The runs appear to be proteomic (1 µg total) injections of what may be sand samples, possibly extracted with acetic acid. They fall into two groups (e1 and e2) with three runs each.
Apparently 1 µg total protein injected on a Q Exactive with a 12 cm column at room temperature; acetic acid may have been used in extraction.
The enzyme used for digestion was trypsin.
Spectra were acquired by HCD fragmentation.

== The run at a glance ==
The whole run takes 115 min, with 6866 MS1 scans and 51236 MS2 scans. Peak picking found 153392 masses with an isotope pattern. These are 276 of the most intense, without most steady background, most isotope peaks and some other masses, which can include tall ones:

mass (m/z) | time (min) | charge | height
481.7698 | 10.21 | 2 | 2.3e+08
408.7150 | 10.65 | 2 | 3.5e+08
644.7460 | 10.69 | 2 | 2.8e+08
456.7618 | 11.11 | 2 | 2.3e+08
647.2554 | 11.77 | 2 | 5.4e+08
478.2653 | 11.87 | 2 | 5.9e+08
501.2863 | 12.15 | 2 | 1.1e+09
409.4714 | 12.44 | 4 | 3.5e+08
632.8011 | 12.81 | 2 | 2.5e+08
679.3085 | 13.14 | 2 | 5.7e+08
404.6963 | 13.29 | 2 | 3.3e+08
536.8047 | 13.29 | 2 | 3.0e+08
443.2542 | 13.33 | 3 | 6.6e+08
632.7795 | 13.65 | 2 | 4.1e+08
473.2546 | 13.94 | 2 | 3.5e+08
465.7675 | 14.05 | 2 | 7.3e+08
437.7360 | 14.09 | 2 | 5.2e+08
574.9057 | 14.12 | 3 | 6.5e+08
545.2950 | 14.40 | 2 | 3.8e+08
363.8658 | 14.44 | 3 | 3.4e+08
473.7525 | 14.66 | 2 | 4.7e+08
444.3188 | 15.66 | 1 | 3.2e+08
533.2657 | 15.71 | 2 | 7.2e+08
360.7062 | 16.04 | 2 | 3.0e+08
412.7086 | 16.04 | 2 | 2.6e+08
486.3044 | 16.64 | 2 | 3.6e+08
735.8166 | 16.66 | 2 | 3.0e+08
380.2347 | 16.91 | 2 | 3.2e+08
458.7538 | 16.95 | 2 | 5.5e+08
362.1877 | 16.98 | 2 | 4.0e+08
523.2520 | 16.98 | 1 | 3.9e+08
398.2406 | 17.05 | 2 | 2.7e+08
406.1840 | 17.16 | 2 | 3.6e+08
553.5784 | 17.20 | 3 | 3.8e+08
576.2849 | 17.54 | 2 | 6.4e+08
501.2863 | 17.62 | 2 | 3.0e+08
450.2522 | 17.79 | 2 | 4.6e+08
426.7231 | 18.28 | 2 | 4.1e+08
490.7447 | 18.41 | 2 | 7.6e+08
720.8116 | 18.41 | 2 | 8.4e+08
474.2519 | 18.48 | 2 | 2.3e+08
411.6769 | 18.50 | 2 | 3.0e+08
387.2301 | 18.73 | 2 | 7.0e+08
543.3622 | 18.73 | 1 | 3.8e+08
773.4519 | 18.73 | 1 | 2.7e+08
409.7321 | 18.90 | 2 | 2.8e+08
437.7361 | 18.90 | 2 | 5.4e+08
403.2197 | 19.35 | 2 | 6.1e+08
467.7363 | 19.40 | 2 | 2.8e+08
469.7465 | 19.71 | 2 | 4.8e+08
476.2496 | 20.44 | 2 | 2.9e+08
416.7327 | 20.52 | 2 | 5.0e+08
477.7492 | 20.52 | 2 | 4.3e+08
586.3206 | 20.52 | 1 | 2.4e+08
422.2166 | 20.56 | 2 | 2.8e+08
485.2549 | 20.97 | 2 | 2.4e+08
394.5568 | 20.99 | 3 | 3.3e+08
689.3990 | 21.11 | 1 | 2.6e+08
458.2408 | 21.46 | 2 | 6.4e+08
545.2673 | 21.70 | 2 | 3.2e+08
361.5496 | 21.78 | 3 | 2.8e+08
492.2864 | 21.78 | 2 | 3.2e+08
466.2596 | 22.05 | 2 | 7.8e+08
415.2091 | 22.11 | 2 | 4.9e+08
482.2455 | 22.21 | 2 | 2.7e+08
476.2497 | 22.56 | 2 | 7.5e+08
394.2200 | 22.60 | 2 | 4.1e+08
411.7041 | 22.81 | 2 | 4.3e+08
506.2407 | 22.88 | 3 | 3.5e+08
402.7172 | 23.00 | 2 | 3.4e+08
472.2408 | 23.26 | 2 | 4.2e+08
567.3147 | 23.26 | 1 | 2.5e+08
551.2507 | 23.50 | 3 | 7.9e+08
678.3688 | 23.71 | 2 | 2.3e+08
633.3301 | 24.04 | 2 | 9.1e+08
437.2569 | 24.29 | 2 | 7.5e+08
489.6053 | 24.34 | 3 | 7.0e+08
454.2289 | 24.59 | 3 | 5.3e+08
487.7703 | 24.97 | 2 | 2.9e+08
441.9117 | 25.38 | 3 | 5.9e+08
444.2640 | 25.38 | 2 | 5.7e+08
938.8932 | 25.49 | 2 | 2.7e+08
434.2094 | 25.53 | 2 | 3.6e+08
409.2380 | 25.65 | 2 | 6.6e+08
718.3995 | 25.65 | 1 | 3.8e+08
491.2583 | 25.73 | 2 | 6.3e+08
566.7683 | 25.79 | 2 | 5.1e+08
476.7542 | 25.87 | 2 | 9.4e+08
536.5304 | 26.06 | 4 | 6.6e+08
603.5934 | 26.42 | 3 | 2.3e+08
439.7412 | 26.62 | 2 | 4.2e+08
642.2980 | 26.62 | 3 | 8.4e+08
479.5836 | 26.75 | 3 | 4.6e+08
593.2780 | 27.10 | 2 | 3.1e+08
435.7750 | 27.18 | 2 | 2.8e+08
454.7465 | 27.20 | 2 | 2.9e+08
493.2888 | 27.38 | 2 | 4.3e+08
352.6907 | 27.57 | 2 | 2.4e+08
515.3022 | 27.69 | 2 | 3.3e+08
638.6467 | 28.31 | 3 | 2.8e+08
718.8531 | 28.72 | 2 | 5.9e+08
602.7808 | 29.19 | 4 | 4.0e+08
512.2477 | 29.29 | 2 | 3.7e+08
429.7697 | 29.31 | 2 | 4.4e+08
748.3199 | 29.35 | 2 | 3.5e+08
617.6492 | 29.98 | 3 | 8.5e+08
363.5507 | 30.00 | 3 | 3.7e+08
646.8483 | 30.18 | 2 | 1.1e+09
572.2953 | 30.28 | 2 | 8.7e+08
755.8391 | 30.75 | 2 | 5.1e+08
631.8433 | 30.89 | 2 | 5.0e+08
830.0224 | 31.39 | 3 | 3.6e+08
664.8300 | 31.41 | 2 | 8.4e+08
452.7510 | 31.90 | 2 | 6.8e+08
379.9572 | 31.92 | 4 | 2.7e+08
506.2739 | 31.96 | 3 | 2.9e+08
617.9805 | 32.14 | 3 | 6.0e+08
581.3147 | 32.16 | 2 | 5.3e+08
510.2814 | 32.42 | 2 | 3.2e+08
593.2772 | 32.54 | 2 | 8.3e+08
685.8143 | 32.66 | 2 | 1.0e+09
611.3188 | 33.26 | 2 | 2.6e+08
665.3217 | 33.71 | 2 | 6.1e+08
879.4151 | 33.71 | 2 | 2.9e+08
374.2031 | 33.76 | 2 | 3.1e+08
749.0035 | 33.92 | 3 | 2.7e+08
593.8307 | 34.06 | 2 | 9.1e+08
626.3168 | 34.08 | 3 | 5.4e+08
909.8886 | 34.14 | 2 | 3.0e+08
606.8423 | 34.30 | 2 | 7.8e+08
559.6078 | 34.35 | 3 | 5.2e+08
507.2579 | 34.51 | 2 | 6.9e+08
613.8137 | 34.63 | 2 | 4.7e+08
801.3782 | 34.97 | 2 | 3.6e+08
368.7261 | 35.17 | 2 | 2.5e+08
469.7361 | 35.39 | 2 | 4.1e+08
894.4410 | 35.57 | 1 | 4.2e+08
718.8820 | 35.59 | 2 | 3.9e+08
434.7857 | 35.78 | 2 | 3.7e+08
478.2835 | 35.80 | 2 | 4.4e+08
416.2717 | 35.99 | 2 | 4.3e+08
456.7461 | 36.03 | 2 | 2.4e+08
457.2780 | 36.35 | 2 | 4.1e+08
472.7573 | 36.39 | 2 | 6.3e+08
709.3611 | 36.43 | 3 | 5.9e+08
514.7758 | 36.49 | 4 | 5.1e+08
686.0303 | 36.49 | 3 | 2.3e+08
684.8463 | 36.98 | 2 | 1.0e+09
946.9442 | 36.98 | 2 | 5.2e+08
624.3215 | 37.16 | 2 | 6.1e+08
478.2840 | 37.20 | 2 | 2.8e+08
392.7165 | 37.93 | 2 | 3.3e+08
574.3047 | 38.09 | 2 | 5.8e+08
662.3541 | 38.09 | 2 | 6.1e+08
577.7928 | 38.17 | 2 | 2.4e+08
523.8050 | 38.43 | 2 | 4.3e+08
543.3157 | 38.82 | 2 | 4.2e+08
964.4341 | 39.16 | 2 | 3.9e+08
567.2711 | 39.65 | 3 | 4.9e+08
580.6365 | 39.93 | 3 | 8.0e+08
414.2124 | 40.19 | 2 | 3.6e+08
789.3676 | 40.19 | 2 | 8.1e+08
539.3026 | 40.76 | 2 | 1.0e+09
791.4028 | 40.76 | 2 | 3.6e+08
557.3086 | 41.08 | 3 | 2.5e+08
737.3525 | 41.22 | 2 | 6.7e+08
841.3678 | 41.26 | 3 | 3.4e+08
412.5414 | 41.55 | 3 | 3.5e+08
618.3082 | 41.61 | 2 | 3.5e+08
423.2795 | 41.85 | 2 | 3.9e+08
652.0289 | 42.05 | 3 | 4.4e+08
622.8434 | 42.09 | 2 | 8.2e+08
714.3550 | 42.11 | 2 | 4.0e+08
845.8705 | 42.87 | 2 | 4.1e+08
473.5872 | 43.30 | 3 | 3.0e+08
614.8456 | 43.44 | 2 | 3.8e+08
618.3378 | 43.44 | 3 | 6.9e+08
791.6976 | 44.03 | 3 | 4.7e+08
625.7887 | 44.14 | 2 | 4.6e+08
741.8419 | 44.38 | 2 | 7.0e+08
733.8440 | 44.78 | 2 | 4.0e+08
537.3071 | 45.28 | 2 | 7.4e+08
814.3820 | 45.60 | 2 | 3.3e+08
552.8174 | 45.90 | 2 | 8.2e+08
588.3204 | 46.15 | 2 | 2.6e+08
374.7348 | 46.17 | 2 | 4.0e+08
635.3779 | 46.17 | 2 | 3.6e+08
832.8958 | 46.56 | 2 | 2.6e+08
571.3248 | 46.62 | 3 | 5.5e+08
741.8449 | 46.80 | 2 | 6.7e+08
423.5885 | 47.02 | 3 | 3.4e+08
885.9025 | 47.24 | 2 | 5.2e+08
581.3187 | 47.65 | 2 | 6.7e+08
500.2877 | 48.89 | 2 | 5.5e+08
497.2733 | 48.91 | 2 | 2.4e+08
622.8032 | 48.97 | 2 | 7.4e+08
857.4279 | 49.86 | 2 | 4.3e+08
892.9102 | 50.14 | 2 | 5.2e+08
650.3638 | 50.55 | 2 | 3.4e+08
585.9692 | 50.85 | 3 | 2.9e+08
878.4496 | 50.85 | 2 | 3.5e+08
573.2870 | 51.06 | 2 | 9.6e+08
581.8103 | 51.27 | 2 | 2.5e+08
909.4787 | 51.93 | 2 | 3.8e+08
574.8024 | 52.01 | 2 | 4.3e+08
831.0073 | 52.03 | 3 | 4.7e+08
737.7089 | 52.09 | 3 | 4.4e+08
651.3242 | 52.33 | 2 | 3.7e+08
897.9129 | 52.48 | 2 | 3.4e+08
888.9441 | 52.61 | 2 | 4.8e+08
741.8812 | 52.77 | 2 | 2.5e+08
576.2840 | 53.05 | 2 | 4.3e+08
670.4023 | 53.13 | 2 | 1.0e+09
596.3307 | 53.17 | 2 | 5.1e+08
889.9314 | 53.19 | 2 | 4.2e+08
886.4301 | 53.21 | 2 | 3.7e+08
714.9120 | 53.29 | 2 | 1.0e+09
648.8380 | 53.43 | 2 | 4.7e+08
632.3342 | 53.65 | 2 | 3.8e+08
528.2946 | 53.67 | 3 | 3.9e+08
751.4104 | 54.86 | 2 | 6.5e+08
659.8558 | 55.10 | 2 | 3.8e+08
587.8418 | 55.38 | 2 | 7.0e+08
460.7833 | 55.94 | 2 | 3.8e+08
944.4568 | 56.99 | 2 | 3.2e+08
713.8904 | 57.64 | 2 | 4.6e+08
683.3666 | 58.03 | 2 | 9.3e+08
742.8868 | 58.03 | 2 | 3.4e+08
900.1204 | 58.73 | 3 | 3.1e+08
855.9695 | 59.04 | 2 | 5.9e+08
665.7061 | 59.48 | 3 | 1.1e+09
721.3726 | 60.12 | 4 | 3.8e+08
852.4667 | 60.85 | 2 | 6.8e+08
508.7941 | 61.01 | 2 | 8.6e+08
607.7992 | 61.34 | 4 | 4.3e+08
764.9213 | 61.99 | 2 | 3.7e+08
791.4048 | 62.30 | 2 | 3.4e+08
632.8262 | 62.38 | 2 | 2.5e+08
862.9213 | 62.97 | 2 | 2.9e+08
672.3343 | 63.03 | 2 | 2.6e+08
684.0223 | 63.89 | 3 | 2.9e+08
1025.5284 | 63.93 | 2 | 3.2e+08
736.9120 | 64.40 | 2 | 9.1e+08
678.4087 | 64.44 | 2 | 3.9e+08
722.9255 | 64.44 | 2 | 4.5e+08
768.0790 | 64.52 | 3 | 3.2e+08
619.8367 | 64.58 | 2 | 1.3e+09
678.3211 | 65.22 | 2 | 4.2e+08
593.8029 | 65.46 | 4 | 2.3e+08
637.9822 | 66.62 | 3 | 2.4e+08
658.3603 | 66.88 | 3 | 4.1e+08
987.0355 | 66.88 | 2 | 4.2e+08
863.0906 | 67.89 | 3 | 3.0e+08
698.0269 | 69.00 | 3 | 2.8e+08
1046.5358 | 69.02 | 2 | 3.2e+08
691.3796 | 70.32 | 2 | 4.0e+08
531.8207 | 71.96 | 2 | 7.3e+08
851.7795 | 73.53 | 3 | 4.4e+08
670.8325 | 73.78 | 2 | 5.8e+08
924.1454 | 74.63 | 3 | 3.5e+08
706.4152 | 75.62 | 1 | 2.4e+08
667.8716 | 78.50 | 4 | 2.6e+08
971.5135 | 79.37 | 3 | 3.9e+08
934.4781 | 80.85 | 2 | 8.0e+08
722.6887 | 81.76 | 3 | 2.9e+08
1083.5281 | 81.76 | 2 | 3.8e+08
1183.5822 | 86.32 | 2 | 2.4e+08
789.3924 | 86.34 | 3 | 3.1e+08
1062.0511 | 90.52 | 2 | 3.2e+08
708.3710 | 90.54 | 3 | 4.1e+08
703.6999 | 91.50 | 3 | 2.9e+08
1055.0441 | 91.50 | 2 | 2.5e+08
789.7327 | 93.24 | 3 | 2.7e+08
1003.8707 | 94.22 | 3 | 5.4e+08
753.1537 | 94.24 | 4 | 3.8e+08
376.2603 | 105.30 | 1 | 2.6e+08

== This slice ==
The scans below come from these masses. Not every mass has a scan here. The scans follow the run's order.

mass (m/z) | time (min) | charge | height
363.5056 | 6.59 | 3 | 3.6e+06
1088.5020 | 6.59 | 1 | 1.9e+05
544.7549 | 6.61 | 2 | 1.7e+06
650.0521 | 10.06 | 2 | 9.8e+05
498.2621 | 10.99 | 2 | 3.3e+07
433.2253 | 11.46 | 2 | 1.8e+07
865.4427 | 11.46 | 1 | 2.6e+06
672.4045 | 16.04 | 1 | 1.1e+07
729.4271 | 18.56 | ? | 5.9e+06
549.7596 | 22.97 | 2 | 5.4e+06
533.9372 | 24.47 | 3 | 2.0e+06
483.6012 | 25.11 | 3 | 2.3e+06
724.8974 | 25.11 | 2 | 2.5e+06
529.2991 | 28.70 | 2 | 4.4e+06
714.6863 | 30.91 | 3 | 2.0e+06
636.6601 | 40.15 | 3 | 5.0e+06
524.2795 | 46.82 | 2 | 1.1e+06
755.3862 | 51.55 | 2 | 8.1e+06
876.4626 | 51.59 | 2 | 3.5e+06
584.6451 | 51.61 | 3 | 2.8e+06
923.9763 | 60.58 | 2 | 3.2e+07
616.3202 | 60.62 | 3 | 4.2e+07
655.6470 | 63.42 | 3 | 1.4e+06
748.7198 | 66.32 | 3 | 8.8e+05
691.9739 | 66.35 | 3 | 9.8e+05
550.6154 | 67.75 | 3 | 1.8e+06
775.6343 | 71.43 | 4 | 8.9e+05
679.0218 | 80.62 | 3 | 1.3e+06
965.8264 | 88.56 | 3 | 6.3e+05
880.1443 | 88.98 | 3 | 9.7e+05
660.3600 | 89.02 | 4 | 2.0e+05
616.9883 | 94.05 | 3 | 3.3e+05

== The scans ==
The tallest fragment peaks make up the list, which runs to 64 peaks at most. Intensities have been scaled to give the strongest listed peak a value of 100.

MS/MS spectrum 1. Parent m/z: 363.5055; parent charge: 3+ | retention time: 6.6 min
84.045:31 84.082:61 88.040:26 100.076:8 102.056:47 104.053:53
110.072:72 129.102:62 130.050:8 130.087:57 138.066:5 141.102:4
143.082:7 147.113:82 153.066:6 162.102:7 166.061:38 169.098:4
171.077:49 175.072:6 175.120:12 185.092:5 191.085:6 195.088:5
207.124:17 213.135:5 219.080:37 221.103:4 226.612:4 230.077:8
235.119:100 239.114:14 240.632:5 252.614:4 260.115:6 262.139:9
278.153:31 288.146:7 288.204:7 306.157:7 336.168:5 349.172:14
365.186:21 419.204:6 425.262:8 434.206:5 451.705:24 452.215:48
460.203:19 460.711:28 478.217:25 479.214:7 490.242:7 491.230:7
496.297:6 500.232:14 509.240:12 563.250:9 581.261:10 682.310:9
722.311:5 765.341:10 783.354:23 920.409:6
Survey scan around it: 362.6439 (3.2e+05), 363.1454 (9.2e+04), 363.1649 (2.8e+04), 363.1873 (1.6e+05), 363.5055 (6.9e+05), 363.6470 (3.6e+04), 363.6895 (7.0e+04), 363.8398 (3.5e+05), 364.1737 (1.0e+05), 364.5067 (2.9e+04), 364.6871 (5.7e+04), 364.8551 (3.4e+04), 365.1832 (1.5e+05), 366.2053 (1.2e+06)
Peak labels:
  84.045 imm. E-18
  84.082 imm. K-17
  102.056 imm. E
  104.053 imm. M
  110.072 imm. H
  129.102 y1-18
  130.087 y1-17
  141.102 a2
  147.113 y1
  169.098 b2
  175.072 int SS
  191.085 int SM-28
  207.124 int PH-28
  219.080 int SM
  221.103 int HT-18
  226.612 y4^2
  235.119 int PH
  239.114 int HT
  278.153 y2
  288.146 b3-18
  306.157 b3
  336.168 int PHT
  365.186 y3
  434.206 y4-18
  451.705 y8-18^2
  452.215 y4
  460.711 y8^2
  490.242 b5-18
  500.232 y9-18^2
  509.240 y9^2
  563.250 y5-18
  581.261 y5
  682.310 y6
  765.341 y7-18
  783.354 y7
  920.409 y8
Candidate: APHTTESSMK
Confidence: 0.99

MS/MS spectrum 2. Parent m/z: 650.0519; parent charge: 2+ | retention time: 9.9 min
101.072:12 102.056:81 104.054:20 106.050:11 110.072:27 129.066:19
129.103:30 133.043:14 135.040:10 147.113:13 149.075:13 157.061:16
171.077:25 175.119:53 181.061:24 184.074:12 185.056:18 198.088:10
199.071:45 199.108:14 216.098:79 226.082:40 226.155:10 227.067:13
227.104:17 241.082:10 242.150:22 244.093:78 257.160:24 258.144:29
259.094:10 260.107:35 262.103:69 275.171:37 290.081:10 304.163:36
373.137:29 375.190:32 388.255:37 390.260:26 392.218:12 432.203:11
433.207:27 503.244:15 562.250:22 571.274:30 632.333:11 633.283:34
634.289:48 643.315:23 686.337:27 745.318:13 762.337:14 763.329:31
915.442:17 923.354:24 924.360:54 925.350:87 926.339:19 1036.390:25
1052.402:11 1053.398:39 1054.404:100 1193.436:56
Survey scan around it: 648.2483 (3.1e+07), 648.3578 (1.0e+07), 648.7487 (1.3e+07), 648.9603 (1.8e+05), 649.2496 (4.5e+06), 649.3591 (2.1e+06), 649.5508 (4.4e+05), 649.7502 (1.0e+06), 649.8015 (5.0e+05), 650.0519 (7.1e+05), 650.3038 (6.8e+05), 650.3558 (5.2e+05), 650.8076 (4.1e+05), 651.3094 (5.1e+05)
Peak labels: nothing assigned
Candidate: no confident match

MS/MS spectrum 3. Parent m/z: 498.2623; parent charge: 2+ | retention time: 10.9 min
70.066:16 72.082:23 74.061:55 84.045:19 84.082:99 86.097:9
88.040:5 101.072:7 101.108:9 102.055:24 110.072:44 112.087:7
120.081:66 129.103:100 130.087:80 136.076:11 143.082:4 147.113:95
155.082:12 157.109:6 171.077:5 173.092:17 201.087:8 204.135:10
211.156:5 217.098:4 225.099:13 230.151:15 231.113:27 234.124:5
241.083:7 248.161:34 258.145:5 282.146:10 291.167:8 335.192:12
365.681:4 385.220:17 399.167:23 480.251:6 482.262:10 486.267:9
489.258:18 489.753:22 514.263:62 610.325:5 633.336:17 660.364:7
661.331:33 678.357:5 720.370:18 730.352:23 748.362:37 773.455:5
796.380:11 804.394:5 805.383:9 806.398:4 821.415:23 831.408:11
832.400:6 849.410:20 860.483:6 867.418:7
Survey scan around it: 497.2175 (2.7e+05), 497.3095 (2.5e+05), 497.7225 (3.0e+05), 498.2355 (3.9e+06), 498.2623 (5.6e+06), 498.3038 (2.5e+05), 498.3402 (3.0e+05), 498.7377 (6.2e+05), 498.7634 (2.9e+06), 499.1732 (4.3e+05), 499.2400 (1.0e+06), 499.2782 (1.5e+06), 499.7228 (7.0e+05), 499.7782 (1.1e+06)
Peak labels:
  72.082 imm. V
  74.061 imm. T
  84.045 imm. E-18
  84.082 imm. K-17
  101.108 imm. K
  102.055 imm. E
  112.087 imm. R-17
  120.081 imm. F
  129.103 y1-18
  130.087 y1-17
  147.113 y1
  230.151 y2-18
  248.161 y2
  335.192 y3
  365.681 b6-18^2
  385.220 b3
  482.262 y4
  486.267 a4
  489.258 p-18^2
  489.753 p-17^2
  514.263 b4
  633.336 a5
  661.331 b5
  720.370 a6
  730.352 b6-18
  748.362 b6
  821.415 a7
  831.408 b7-18
  849.410 b7
Candidate: RVEEFSTK
Confidence: 0.99

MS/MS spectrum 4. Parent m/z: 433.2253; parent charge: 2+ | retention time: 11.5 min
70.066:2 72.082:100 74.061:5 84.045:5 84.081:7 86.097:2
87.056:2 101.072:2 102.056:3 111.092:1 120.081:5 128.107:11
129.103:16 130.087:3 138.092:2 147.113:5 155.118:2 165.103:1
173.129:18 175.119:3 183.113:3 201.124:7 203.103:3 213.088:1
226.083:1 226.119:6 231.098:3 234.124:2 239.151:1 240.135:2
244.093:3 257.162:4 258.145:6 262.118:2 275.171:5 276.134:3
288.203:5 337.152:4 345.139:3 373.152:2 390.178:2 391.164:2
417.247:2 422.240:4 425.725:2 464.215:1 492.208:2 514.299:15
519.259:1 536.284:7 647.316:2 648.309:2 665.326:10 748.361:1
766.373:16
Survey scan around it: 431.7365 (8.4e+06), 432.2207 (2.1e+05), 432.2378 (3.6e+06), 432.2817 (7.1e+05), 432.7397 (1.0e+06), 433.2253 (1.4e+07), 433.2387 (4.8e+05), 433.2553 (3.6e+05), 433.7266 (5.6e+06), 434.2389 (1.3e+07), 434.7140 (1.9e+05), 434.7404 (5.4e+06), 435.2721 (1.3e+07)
Peak labels:
  72.082 imm. V
  74.061 imm. T
  84.045 imm. E-18
  84.081 imm. K-17
  87.056 imm. N
  101.072 imm. Q
  102.056 imm. E
  120.081 imm. F
  129.103 y1-18
  130.087 y1-17
  147.113 y1
  173.129 a2
  183.113 b2-18
  201.124 b2
  203.103 int TE-28
  213.088 int TE-18
  226.083 int EN-18
  231.098 int TE
  234.124 int NF-28
  244.093 int EN
  257.162 y2-18
  258.145 y2-17
  262.118 int NF
  275.171 y2
  276.134 int FQ
  345.139 int TEN
  373.152 int ENF-18
  390.178 int NFQ
  391.164 int ENF
  422.240 y3
  492.208 int TENF
  519.259 y4-17
  536.284 y4
  647.316 y5-18
  665.326 y5
  748.361 y6-18
  766.373 y6
Candidate: VTENFQK
Confidence: 0.99

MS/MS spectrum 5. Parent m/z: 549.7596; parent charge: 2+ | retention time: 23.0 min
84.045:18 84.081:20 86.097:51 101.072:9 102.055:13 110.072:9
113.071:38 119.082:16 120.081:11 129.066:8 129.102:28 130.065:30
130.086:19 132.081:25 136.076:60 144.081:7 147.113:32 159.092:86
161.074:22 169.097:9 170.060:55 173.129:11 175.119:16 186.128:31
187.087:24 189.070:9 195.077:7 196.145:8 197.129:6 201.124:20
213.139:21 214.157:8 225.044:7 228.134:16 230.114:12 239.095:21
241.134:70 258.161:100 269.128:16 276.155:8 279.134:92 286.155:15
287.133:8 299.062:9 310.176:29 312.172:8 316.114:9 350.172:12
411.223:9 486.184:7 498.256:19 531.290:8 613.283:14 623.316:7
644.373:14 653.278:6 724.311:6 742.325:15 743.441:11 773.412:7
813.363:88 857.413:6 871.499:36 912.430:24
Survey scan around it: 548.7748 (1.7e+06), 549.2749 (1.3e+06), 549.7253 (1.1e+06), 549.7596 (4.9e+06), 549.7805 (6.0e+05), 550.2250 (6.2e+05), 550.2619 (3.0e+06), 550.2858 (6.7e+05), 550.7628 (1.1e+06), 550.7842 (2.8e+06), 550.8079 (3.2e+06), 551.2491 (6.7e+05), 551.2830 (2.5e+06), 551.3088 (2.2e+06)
Peak labels:
  84.045 imm. E-18
  84.081 imm. K-17
  102.055 imm. E
  129.102 y1-18
  130.086 y1-17
  136.076 imm. Y
  147.113 y1
  159.092 imm. W
  258.161 a2
  286.155 b2
  310.176 y2
  316.114 int AED
  411.223 y3
  498.256 y4
  613.283 y5
  724.311 y6-18
  742.325 y6
  813.363 y7
  912.430 y8
Candidate: WVAEDSTYK
Confidence: 0.99

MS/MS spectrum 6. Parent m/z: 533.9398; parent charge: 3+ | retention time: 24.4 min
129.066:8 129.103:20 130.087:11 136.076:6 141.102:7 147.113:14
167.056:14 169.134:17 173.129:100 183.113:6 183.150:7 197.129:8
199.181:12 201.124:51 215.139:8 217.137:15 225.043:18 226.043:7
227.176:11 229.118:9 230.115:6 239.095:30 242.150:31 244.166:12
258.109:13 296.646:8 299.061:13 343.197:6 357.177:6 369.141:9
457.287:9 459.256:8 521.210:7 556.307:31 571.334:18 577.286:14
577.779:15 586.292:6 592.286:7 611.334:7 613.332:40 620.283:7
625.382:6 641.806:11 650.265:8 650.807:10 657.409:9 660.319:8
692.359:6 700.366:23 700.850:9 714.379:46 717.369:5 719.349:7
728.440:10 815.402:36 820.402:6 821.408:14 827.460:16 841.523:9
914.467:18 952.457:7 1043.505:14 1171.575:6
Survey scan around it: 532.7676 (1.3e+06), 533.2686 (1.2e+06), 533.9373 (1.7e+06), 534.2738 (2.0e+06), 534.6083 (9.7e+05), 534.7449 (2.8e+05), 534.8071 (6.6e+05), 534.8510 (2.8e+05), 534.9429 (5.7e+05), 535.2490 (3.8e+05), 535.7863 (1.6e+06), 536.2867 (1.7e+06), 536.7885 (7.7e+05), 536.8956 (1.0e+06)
Peak labels:
  129.103 y1-18
  130.087 y1-17
  147.113 y1
  173.129 a2
  183.113 b2-18
  201.124 b2
  244.166 y2
  357.177 int VEQ
  457.287 y4
  571.334 y5
  577.286 y10-18^2
  577.779 y10-17^2
  586.292 y10^2
  641.806 y11-18^2
  650.807 y11^2
  700.366 y6
  815.402 y7
  914.467 y8
  1043.505 y9
  1171.575 y10
Candidate: SLVEQEVDENGRPK
Confidence: 0.99

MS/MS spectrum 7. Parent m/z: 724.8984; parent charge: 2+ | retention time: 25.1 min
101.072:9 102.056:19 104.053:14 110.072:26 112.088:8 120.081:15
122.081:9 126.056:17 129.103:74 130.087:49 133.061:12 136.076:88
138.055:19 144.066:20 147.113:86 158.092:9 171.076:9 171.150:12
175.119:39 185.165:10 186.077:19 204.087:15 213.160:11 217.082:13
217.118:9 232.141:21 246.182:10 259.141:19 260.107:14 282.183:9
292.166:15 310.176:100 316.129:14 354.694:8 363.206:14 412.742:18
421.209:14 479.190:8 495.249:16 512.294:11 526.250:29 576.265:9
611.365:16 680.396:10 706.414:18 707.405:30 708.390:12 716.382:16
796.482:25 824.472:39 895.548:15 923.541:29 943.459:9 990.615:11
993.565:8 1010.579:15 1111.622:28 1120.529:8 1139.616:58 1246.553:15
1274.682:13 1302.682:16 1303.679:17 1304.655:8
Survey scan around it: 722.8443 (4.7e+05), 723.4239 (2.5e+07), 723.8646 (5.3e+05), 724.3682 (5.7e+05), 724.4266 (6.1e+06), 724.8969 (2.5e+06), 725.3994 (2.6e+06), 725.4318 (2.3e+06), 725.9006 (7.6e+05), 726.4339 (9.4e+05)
Peak labels:
  101.072 imm. Q
  102.056 imm. E
  112.088 imm. R-17
  129.103 y1-18
  130.087 y1-17
  136.076 imm. Y
  147.113 y1
  217.082 int SE
  292.166 y2-18
  310.176 y2
  354.694 b6-17^2
  363.206 b6^2
  412.742 b7^2
  421.209 y3-18
  512.294 b4
  526.250 y4
  611.365 b5
  716.382 p-17^2
  796.482 a7
  824.472 b7
  895.548 a8
  923.541 b8
  1010.579 b9
  1111.622 a10
  1139.616 b10
  1274.682 y11-18
  1302.682 b11
  1303.679 b11+i
Candidate: RLNQVNVVSEYK
Confidence: 0.99

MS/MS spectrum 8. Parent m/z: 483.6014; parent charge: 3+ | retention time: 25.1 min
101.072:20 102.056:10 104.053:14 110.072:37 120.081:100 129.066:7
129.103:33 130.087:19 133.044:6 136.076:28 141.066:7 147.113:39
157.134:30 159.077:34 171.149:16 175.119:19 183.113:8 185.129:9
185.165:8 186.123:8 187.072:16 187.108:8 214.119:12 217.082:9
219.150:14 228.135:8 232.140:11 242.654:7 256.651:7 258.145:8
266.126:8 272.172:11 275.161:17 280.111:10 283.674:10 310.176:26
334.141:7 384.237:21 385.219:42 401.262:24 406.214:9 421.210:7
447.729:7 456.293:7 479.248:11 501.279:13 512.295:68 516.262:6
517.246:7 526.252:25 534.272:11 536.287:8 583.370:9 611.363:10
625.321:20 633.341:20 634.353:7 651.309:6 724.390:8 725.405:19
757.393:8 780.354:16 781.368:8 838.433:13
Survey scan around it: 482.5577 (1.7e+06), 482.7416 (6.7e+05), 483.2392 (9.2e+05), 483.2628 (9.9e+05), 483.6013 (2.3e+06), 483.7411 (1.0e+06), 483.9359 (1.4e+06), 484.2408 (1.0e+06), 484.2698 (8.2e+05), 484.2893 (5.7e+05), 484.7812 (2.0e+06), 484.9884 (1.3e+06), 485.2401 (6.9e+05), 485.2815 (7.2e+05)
The same neutral mass as scan 7, in a different charge state and at about the same time. The peaks in common include that scan's b4, b5, y1, y2 and y4.
Peak labels:
  101.072 imm. Q
  102.056 imm. E
  129.103 y1-18
  130.087 y1-17
  136.076 imm. Y
  147.113 y1
  256.651 b4^2
  310.176 y2
  384.237 b3
  421.210 y3-18
  512.295 b4
  526.252 y4
  583.370 a5
  611.363 b5
  625.321 y5
  724.390 y6
  725.405 b6
  838.433 y7
Candidate: RLNQVNVVSEYK
Confidence: 0.99

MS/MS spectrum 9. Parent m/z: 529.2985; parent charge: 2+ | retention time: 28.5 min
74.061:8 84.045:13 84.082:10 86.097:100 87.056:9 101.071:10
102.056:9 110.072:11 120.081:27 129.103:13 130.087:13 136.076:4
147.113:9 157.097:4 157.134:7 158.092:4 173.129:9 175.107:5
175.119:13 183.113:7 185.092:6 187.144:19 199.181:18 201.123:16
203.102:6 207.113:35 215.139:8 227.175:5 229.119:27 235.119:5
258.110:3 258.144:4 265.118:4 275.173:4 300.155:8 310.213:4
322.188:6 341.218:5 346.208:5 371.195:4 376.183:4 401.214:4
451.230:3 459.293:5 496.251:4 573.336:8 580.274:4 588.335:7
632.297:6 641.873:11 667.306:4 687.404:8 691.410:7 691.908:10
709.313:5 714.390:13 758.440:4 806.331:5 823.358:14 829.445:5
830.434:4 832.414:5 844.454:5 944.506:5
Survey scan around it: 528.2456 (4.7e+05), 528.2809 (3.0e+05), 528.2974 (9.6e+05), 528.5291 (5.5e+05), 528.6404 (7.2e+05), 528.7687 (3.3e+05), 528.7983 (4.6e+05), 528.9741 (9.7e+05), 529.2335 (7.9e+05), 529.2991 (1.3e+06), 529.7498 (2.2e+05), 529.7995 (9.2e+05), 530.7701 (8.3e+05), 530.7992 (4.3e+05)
Peak labels:
  84.045 imm. E-18
  84.082 imm. K-17
  86.097 imm. L/I
  101.071 imm. Q
  102.056 imm. E
  129.103 y1-18
  130.087 y1-17
  147.113 y1
  201.123 a2
  229.119 b2
  258.110 int DAA
  258.144 y2-17
  275.173 y2
  300.155 b3
  346.208 y3
  371.195 b4
  459.293 y4
  588.335 y5
  687.404 y6
  758.440 y7
  944.506 y9
Candidate: LDAAVELAQK
Confidence: 0.99

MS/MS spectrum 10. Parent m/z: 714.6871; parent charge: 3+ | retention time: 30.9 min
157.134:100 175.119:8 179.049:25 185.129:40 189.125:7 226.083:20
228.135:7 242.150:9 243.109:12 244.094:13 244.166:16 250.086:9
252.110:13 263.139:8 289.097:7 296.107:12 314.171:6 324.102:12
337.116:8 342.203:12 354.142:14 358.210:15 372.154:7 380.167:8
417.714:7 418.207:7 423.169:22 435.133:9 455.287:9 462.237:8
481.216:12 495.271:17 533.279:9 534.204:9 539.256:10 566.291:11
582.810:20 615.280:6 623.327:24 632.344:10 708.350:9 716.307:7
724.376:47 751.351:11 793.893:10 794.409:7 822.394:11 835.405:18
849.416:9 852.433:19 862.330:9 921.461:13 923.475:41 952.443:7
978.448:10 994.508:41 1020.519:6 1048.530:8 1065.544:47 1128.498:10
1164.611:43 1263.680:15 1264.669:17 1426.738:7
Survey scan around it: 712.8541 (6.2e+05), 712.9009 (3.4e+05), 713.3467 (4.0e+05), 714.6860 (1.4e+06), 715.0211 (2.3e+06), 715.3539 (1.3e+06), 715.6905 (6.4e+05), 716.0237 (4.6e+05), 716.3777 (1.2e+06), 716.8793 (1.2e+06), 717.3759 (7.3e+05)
Peak labels:
  157.134 a2
  185.129 b2
  226.083 int EN-18
  242.150 int VAA
  243.109 int NQ
  244.094 int EN
  244.166 y2
  252.110 int HN
  263.139 int YV
  289.097 int QC[Carbamidomethyl]
  296.107 int C[Carbamidomethyl]Y-28
  314.171 b3
  324.102 int C[Carbamidomethyl]Y
  354.142 int ENQ-18
  358.210 y3
  372.154 int ENQ
  380.167 int GAHN
  417.714 y8-18^2
  418.207 y8-17^2
  423.169 int C[Carbamidomethyl]YV
  462.237 y9^2
  495.271 y4
  533.279 y11^2
  582.810 y12^2
  623.327 y6
  632.344 y13^2
  716.307 b6
  724.376 y7
  793.893 y15^2
  835.405 y8-17
  849.416 y16-17^2
  852.433 y8
  862.330 b7-17
  923.475 y9
  978.448 b8
  994.508 y10
  1048.530 y11-17
  1065.544 y11
  1164.611 y12
  1263.680 y13
  1426.738 y14
Candidate: AIENQC[Carbamidomethyl]YVVAAAQTGAHNPK
Confidence: 0.99

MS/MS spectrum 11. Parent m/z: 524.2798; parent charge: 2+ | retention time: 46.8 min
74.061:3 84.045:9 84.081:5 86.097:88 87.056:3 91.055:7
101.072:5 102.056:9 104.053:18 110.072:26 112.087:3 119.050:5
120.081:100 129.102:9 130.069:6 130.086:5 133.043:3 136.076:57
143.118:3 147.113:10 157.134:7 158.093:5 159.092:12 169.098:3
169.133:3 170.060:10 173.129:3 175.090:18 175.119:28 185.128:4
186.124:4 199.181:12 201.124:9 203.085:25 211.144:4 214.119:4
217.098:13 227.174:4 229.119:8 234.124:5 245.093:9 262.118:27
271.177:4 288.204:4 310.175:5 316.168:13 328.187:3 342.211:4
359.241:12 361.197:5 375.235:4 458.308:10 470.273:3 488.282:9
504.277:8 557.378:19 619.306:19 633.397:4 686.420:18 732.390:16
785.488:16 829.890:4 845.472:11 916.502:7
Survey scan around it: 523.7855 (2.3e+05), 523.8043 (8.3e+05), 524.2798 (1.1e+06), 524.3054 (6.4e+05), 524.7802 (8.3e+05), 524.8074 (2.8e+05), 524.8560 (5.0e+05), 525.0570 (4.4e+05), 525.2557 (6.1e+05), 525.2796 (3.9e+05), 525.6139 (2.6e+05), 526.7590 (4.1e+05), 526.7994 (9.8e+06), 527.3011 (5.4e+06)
Peak labels:
  74.061 imm. T
  84.045 imm. E-18
  86.097 imm. L/I
  102.056 imm. E
  104.053 imm. M
  112.087 imm. R-17
  158.093 y1-17
  175.090 a2
  175.119 y1
  203.085 b2
  316.168 b3
  375.235 y3
  504.277 y4
  619.306 y5
  732.390 y6
  845.472 y7
  916.502 y8
Candidate: MALLDEVTR
Confidence: 0.99

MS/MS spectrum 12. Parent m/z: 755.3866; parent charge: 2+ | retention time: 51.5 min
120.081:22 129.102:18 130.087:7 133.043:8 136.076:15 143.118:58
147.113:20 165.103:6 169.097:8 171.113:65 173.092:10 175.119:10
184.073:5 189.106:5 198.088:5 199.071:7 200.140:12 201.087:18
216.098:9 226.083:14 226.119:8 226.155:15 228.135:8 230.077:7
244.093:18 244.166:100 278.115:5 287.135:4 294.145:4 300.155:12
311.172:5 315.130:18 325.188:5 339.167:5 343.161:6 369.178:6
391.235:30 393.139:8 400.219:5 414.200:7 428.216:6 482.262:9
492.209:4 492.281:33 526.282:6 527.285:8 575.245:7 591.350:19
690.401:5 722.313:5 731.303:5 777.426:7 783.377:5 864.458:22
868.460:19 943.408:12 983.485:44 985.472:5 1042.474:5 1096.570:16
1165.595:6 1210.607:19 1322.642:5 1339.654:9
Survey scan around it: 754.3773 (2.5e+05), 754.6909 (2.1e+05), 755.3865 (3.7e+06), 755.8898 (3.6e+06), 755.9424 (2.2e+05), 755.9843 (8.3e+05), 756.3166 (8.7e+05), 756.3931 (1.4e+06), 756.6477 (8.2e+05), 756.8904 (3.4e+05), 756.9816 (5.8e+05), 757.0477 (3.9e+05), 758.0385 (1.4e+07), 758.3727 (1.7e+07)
Peak labels:
  120.081 imm. F
  129.102 y1-18
  130.087 y1-17
  136.076 imm. Y
  143.118 a2
  147.113 y1
  171.113 b2
  173.092 int AE-28
  200.140 int NL-28
  201.087 int AE
  216.098 int EN-28
  226.083 int EN-18
  226.155 y2-18
  228.135 int NL
  230.077 int DN
  244.093 int EN
  244.166 y2
  278.115 int NY
  300.155 b3
  315.130 int AEN
  343.161 int NLD
  391.235 y3
  393.139 int DNY
  414.200 b4
  428.216 int AENL
  492.209 int DNYV
  492.281 y4
  527.285 b5
  591.350 y5
  868.460 y7
  983.485 y8
  1096.570 y9
  1210.607 y10
  1339.654 y11
Candidate: VAENLDNYVTFPK
Confidence: 0.99
Likely also present: FC[Carbamidomethyl]PQVC[Carbamidomethyl]TGGGC[Carbamidomethyl]VC[Carbamidomethyl]QEGFFR (3+, m/z 755.98): y1 175.119, y4 526.282, y6 783.377, y7 943.408, y8 1042.474

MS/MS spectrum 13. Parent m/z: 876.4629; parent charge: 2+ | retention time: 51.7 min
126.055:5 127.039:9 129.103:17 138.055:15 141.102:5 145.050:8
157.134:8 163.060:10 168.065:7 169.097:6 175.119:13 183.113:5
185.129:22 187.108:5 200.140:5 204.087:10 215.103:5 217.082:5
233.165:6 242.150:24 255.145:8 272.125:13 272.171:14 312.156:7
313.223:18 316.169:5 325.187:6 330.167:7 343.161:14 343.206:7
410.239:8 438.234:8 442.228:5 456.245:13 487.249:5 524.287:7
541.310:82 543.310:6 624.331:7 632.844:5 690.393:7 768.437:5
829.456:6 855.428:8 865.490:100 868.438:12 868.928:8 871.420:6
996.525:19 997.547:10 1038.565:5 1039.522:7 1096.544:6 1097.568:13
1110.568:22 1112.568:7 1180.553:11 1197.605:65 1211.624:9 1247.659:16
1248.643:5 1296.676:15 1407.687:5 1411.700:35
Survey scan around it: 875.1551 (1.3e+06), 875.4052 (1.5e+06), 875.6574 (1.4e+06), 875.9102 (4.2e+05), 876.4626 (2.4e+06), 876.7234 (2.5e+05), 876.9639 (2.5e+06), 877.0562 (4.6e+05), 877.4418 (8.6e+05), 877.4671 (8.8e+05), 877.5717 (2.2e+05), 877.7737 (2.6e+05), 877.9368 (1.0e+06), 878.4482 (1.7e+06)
Peak labels:
  141.102 int AP-28
  157.134 a2
  169.097 int AP
  175.119 y1
  185.129 b2
  187.108 int VS
  215.103 int VD
  242.150 b3
  255.145 y2-17
  272.125 int GVD
  272.171 y2
  325.187 int PNI
  343.161 int AGVD
  343.206 y3
  438.234 b5-18
  456.245 b5
  524.287 y5-17
  541.310 y5
  624.331 b7-18
  768.437 y7
  865.490 y8
  996.525 y9
  1110.568 y10
  1197.605 y11
  1296.676 y12
  1411.700 y13
Candidate: LAGVDVSNMPNIPTAPR
Confidence: 0.99

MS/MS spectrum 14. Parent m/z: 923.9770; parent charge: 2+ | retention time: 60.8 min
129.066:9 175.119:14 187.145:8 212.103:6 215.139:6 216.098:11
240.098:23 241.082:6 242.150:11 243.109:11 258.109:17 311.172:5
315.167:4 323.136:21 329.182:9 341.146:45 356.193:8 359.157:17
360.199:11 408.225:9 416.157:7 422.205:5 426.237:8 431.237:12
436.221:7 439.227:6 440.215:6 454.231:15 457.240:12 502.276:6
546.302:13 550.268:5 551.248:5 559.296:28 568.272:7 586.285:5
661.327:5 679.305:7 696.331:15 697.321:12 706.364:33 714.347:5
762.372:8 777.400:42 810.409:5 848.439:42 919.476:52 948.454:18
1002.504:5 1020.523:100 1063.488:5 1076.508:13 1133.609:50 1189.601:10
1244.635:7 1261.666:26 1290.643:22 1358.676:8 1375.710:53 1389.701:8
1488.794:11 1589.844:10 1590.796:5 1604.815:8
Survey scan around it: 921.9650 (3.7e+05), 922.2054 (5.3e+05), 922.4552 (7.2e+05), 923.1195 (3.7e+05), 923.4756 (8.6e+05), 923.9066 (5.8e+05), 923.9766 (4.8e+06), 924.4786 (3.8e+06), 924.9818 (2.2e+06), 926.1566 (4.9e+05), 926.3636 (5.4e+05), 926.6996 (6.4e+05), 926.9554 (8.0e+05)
Peak labels:
  129.066 int GA
  175.119 y1
  187.145 int TL-28
  215.139 int TL
  240.098 b2-18
  241.082 b2-17
  242.150 int QL
  243.109 int NQ
  258.109 b2
  311.172 int TLN-18
  315.167 int TAAA
  329.182 int TLN
  341.146 b3-18
  356.193 int LNQ
  359.157 b3
  360.199 y3
  431.237 y4
  454.231 b4-18
  457.240 int QTLN
  502.276 y5
  559.296 y6
  568.272 b5-18
  586.285 b5
  696.331 b6-18
  697.321 b6-17
  706.364 y7
  714.347 b6
  777.400 y8
  848.439 y9
  919.476 y10
  1002.504 y11-18
  1020.523 y11
  1133.609 y12
  1244.635 y13-17
  1261.666 y13
  1358.676 y14-17
  1375.710 y14
  1488.794 y15
  1589.844 y16
Candidate: EQTLNQLTAAAFGAAGQR
Confidence: 0.99

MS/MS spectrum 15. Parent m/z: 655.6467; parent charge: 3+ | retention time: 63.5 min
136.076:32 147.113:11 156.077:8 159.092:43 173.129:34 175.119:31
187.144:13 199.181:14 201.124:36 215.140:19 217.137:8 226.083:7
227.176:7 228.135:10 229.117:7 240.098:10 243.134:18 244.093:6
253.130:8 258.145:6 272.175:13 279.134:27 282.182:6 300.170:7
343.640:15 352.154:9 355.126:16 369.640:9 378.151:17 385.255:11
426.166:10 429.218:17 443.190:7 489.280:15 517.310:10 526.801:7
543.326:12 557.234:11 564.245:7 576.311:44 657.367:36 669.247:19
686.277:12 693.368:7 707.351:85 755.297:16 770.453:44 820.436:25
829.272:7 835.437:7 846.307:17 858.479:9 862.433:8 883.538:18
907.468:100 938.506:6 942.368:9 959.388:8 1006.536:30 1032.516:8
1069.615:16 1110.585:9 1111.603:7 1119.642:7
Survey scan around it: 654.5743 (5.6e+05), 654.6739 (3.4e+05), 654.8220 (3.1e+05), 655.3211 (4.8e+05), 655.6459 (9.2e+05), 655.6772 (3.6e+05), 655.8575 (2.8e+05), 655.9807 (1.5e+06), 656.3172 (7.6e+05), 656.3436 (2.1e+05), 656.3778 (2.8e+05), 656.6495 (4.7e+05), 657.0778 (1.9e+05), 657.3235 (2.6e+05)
Peak labels:
  173.129 int SI-28
  175.119 y1
  201.124 int SI
  240.098 b2-17
  244.093 int QD
  355.126 b3-17
  426.166 b4-17
  443.190 b4
  489.280 y4
  557.234 b5
  576.311 y5
  669.247 b6-17
  686.277 b6
  707.351 y6
  820.436 y7
  829.272 b7-17
  846.307 b7
  907.468 y8
  942.368 b8-17
  959.388 b8
  1006.536 y9
Candidate: QQDANEC[Carbamidomethyl]LVSIMSNVTR
Confidence: 0.99
Likely also present: LEWLLNGTPLR (2+, m/z 656.38): b2 243.134, y3 385.255, y5 543.326, y6 657.367, y7 770.453, y8 883.538, y9 1069.615

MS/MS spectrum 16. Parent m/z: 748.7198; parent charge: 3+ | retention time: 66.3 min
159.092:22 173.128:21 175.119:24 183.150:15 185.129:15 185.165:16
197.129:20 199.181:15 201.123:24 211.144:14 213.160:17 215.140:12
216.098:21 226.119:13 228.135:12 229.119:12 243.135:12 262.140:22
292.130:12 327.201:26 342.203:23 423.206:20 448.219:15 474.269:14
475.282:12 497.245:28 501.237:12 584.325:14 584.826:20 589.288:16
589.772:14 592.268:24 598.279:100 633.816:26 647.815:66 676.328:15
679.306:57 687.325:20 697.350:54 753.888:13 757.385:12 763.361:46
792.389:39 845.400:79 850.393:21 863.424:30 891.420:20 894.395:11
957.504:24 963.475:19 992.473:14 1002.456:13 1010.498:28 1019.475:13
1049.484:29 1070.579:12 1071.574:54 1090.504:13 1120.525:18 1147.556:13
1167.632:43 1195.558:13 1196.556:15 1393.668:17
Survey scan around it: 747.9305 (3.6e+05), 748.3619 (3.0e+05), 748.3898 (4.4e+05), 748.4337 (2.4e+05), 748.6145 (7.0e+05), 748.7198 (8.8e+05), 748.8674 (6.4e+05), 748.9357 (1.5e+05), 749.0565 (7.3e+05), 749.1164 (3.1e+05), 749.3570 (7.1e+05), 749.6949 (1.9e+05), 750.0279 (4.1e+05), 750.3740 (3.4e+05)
Peak labels:
  175.119 y1
  199.181 a2
  342.203 b3
  474.269 y4
  501.237 y9-18^2
  584.325 b5
  676.328 y6
  763.361 y7
  891.420 y8
  1002.456 y9-17
  1019.475 y9
  1090.504 y10
Candidate: ILDLQ[Deamidated]SQLELAQQSSDLADR
Confidence: 0.65
Also possible: ILDLQSQ[Deamidated]LELAQQSSDLADR [0.15]; ILDLQSQLELAQQSSDLADR isolated at M+1 [0.05]
The 1 Da shift has two readings: isotope or deamidation.

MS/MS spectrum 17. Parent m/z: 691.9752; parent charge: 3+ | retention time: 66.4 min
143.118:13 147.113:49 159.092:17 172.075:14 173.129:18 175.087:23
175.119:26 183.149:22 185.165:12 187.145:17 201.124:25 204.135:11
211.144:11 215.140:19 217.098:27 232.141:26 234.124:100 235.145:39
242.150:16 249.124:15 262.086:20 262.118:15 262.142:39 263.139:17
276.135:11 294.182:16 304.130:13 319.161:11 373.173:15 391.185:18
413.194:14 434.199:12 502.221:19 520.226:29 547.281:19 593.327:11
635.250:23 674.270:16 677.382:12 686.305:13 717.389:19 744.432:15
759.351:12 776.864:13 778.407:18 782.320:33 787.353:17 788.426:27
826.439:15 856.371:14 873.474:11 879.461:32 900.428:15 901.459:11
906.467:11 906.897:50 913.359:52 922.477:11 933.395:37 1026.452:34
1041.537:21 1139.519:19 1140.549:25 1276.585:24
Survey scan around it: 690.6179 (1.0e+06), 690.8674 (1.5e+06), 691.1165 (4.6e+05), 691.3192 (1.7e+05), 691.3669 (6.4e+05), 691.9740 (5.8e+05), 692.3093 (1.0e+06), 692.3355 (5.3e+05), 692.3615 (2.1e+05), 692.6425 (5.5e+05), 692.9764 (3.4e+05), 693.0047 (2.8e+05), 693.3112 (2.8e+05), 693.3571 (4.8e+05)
Peak labels:
  147.113 y1
  234.124 a2
  262.118 b2
  262.142 y2
  373.173 y3-18
  391.185 y3
  413.194 int FQH
  502.221 y4-18
  520.226 y4
  635.250 y5
  686.305 p-17^3
  782.320 y6
  856.371 y13^2
  906.897 b14^2
  913.359 y7
  1026.452 y8
  1139.519 y9
  1276.585 y10
Candidate: NFTC[Carbamidomethyl]FQHLIMFDEEDK
Confidence: 0.99

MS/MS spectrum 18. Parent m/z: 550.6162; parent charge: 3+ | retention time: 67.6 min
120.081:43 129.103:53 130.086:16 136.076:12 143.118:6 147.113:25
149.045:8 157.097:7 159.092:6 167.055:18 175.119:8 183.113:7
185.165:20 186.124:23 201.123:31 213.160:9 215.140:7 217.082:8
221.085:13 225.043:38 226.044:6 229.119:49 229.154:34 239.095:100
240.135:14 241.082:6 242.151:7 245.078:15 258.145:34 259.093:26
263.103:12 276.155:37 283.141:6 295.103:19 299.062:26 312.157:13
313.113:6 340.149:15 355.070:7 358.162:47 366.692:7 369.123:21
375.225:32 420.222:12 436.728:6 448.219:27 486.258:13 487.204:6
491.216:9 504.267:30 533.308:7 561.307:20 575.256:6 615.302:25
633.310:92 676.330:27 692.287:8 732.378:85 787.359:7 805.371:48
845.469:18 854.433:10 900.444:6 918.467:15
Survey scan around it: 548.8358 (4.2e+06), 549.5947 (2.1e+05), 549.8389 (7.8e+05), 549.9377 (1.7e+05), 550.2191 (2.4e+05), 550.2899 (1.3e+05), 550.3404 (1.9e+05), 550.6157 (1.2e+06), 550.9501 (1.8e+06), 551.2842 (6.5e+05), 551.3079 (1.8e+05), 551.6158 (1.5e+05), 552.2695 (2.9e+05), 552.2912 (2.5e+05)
Peak labels:
  120.081 imm. F
  129.103 y1-18
  130.086 y1-17
  147.113 y1
  185.165 int LV-28
  186.124 b2
  201.123 int DI-28
  213.160 int LV
  217.082 int DE-28
  229.119 int DI
  241.082 int EE-18
  245.078 int DE
  258.145 y2-18
  259.093 int EE
  263.103 int FD
  276.155 y2
  340.149 int IDE-18
  358.162 int IDE
  366.692 y6^2
  375.225 y3
  420.222 a4
  448.219 b4
  486.258 y4-18
  487.204 int EEVE
  491.216 int FDID
  504.267 y4
  533.308 a5
  561.307 b5
  615.302 y5-18
  633.310 y5
  676.330 b6
  732.378 y6
  787.359 b7-18
  805.371 b7
  845.469 y7
  900.444 b8-18
  918.467 b8
Candidate: GKFDIDELVEEVEK
Confidence: 0.99

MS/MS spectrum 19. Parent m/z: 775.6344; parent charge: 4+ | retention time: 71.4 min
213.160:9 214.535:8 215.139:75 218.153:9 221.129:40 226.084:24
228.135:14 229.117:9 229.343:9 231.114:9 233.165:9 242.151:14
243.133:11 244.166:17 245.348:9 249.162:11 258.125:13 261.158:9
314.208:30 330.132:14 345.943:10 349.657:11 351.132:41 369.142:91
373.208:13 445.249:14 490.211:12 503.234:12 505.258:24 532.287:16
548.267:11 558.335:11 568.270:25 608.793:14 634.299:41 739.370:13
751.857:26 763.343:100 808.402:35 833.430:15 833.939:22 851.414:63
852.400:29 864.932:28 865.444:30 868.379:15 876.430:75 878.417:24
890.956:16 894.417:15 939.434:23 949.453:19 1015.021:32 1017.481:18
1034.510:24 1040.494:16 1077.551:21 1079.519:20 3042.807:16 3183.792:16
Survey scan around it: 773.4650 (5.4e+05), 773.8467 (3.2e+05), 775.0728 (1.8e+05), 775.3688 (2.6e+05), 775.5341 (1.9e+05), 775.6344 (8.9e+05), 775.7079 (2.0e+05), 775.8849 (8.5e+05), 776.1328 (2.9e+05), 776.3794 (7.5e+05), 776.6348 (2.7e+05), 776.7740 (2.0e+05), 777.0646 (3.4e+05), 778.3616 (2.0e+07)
Peak labels:
  215.139 b2
  568.270 y6
  608.793 y11^2
  751.857 y14^2
  808.402 y15^2
  851.414 y8
  864.932 y16^2
  1079.519 y10
Candidate: TLYGYDLSGSSNLILTQGHLDPWSGGGYK
Confidence: 0.90

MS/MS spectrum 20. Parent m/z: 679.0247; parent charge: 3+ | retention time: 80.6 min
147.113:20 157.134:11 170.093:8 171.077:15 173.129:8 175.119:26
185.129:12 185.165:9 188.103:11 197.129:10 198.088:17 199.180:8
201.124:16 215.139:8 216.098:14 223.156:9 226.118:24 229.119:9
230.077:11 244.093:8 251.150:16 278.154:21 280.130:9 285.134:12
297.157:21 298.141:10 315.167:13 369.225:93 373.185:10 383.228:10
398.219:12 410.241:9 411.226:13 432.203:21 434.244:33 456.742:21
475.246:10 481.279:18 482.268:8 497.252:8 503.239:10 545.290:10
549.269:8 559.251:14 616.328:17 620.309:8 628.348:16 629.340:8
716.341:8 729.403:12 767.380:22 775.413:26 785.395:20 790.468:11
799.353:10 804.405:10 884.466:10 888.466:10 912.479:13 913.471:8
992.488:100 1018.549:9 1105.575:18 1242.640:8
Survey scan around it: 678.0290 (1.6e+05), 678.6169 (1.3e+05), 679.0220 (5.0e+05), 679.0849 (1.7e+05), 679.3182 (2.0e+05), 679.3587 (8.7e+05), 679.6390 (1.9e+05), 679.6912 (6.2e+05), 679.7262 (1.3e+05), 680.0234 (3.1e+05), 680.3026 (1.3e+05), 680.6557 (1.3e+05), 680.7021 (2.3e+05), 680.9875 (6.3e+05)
Peak labels:
  147.113 y1
  157.134 int LA-28
  185.129 int LA
  188.103 a2
  198.088 b2-18
  216.098 b2
  223.156 int HL-28
  226.118 int PQ
  244.093 int ADG
  251.150 int HL
  278.154 y2
  285.134 int FH
  297.157 b3-18
  298.141 b3-17
  315.167 b3
  373.185 int PQF
  398.219 int FHL
  410.241 b4-18
  411.226 b4-17
  432.203 int FFH
  434.244 y4
  456.742 b8-18^2
  481.279 b5-18
  503.239 int AFFH
  545.290 int FFHL
  549.269 y5
  559.251 int PQFAD
  620.309 y6
  628.348 b6-18
  767.380 y7
  775.413 b7-18
  804.405 y14^2
  912.479 b8-18
  992.488 y9
  1105.575 y10
  1242.640 y11
Candidate: QSVLAFFHLPQFADGVMK
Confidence: 0.99

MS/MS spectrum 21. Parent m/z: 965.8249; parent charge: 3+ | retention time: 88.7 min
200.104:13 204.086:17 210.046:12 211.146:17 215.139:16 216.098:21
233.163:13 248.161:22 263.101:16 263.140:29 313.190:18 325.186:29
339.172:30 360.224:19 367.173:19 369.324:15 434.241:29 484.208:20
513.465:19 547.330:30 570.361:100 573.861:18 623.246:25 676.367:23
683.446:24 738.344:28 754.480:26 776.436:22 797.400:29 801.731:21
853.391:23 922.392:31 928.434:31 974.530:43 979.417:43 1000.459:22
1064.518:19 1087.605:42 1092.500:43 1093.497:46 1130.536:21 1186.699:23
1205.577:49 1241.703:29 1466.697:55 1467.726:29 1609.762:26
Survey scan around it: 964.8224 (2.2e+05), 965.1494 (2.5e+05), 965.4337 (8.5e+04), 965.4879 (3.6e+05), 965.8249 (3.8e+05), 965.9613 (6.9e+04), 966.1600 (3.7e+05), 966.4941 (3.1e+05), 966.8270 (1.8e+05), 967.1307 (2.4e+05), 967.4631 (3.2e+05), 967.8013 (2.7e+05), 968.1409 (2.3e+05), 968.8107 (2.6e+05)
Peak labels:
  313.190 int IQA
  325.186 int PLN
  360.224 y3
  570.361 y5
  623.246 b5
  683.446 y6
  754.480 y7
  922.392 b8
  979.417 b9
  1092.500 b10
  1093.497 b10+i
  1205.577 b11
  1241.703 y11
Candidate: [Acetyl]-ADQEHIDAGLLSTNFDMIQALPLNVK
Confidence: 0.90

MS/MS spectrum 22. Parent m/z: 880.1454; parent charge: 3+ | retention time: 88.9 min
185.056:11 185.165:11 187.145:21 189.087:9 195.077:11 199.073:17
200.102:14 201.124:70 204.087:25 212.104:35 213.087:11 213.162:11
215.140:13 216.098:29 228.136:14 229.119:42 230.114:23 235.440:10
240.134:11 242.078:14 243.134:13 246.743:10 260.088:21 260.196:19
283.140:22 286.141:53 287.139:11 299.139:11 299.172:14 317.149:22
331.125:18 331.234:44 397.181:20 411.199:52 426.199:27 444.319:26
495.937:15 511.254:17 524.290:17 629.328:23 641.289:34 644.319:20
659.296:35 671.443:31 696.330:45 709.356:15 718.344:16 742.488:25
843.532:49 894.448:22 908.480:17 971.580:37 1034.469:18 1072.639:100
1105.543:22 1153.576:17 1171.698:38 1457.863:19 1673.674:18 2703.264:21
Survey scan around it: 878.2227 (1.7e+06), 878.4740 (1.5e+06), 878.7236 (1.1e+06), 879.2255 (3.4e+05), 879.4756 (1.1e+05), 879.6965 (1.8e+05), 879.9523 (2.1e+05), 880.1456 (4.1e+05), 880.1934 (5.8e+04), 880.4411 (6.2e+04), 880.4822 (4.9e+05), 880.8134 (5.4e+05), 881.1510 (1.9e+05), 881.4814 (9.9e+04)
Peak labels:
  201.124 a2
  229.119 b2
  260.196 y2
  283.140 int PNA
  286.141 int IGD
  299.172 int QIG
  331.234 y3
  397.181 int NPNA
  411.199 int PNAQ
  426.199 b4-18
  444.319 y4
  641.289 b6-18
  659.296 b6
  671.443 y6
  742.488 y7
  843.532 y8
  971.580 y9
  1072.639 y10
  1171.698 y11
Candidate: DLSQTNPNAQIGDLVTQTANLIAIK
Confidence: 0.90

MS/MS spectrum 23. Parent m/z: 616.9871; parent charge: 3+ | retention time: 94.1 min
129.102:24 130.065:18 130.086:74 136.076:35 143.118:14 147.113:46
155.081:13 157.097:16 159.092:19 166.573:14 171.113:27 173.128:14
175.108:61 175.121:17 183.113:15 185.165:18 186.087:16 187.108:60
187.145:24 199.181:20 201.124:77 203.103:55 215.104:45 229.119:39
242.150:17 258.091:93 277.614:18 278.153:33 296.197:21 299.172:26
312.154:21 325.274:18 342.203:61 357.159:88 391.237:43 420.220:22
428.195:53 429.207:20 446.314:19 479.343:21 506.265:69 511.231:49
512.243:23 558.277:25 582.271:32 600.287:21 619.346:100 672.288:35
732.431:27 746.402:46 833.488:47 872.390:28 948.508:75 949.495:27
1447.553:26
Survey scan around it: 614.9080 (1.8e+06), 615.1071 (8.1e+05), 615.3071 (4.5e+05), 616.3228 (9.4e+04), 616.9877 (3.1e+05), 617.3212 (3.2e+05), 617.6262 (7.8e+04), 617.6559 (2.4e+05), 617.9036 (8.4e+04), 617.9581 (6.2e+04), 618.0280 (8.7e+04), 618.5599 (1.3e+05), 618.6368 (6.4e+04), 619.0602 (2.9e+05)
Peak labels:
  129.102 y1-18
  130.086 y1-17
  147.113 y1
  175.108 a2
  203.103 b2
  278.153 y2
  342.203 int IID
  357.159 int PC[Carbamidomethyl]V
  391.237 y3
  428.195 int PC[Carbamidomethyl]VA
  506.265 y4
  619.346 y5
  732.431 y6
  833.488 y7
  948.508 y8
Candidate: TTPC[Carbamidomethyl]VATAVDTIIDLMK
Confidence: 0.99

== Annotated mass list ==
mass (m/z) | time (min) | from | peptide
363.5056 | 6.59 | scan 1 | APHTTESSMK
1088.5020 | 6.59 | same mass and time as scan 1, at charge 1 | APHTTESSMK
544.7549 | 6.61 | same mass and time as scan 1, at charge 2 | APHTTESSMK
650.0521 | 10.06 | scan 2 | no label
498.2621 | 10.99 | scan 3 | RVEEFSTK
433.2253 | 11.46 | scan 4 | VTENFQK
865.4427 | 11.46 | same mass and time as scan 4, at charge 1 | VTENFQK
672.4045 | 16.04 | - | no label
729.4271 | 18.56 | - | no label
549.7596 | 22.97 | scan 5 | WVAEDSTYK
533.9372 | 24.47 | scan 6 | SLVEQEVDENGRPK
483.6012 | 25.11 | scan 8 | RLNQVNVVSEYK
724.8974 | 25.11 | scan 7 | RLNQVNVVSEYK
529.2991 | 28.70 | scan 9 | LDAAVELAQK
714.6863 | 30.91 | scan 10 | AIENQC[Carbamidomethyl]YVVAAAQTGAHNPK
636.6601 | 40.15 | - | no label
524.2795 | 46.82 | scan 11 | MALLDEVTR
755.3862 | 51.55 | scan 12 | VAENLDNYVTFPK
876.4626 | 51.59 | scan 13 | LAGVDVSNMPNIPTAPR
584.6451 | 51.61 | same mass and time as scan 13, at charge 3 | LAGVDVSNMPNIPTAPR
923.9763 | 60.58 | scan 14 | EQTLNQLTAAAFGAAGQR
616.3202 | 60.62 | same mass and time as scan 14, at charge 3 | EQTLNQLTAAAFGAAGQR
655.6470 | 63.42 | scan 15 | QQDANEC[Carbamidomethyl]LVSIMSNVTR
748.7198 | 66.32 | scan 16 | ILDLQ[Deamidated]SQLELAQQSSDLADR (uncertain)
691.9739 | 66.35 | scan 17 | NFTC[Carbamidomethyl]FQHLIMFDEEDK
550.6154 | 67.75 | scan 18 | GKFDIDELVEEVEK
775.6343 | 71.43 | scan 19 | TLYGYDLSGSSNLILTQGHLDPWSGGGYK
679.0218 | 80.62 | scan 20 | QSVLAFFHLPQFADGVMK
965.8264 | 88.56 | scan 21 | [Acetyl]-ADQEHIDAGLLSTNFDMIQALPLNVK
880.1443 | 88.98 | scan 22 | DLSQTNPNAQIGDLVTQTANLIAIK
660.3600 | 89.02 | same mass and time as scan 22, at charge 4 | DLSQTNPNAQIGDLVTQTANLIAIK
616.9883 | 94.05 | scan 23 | TTPC[Carbamidomethyl]VATAVDTIIDLMK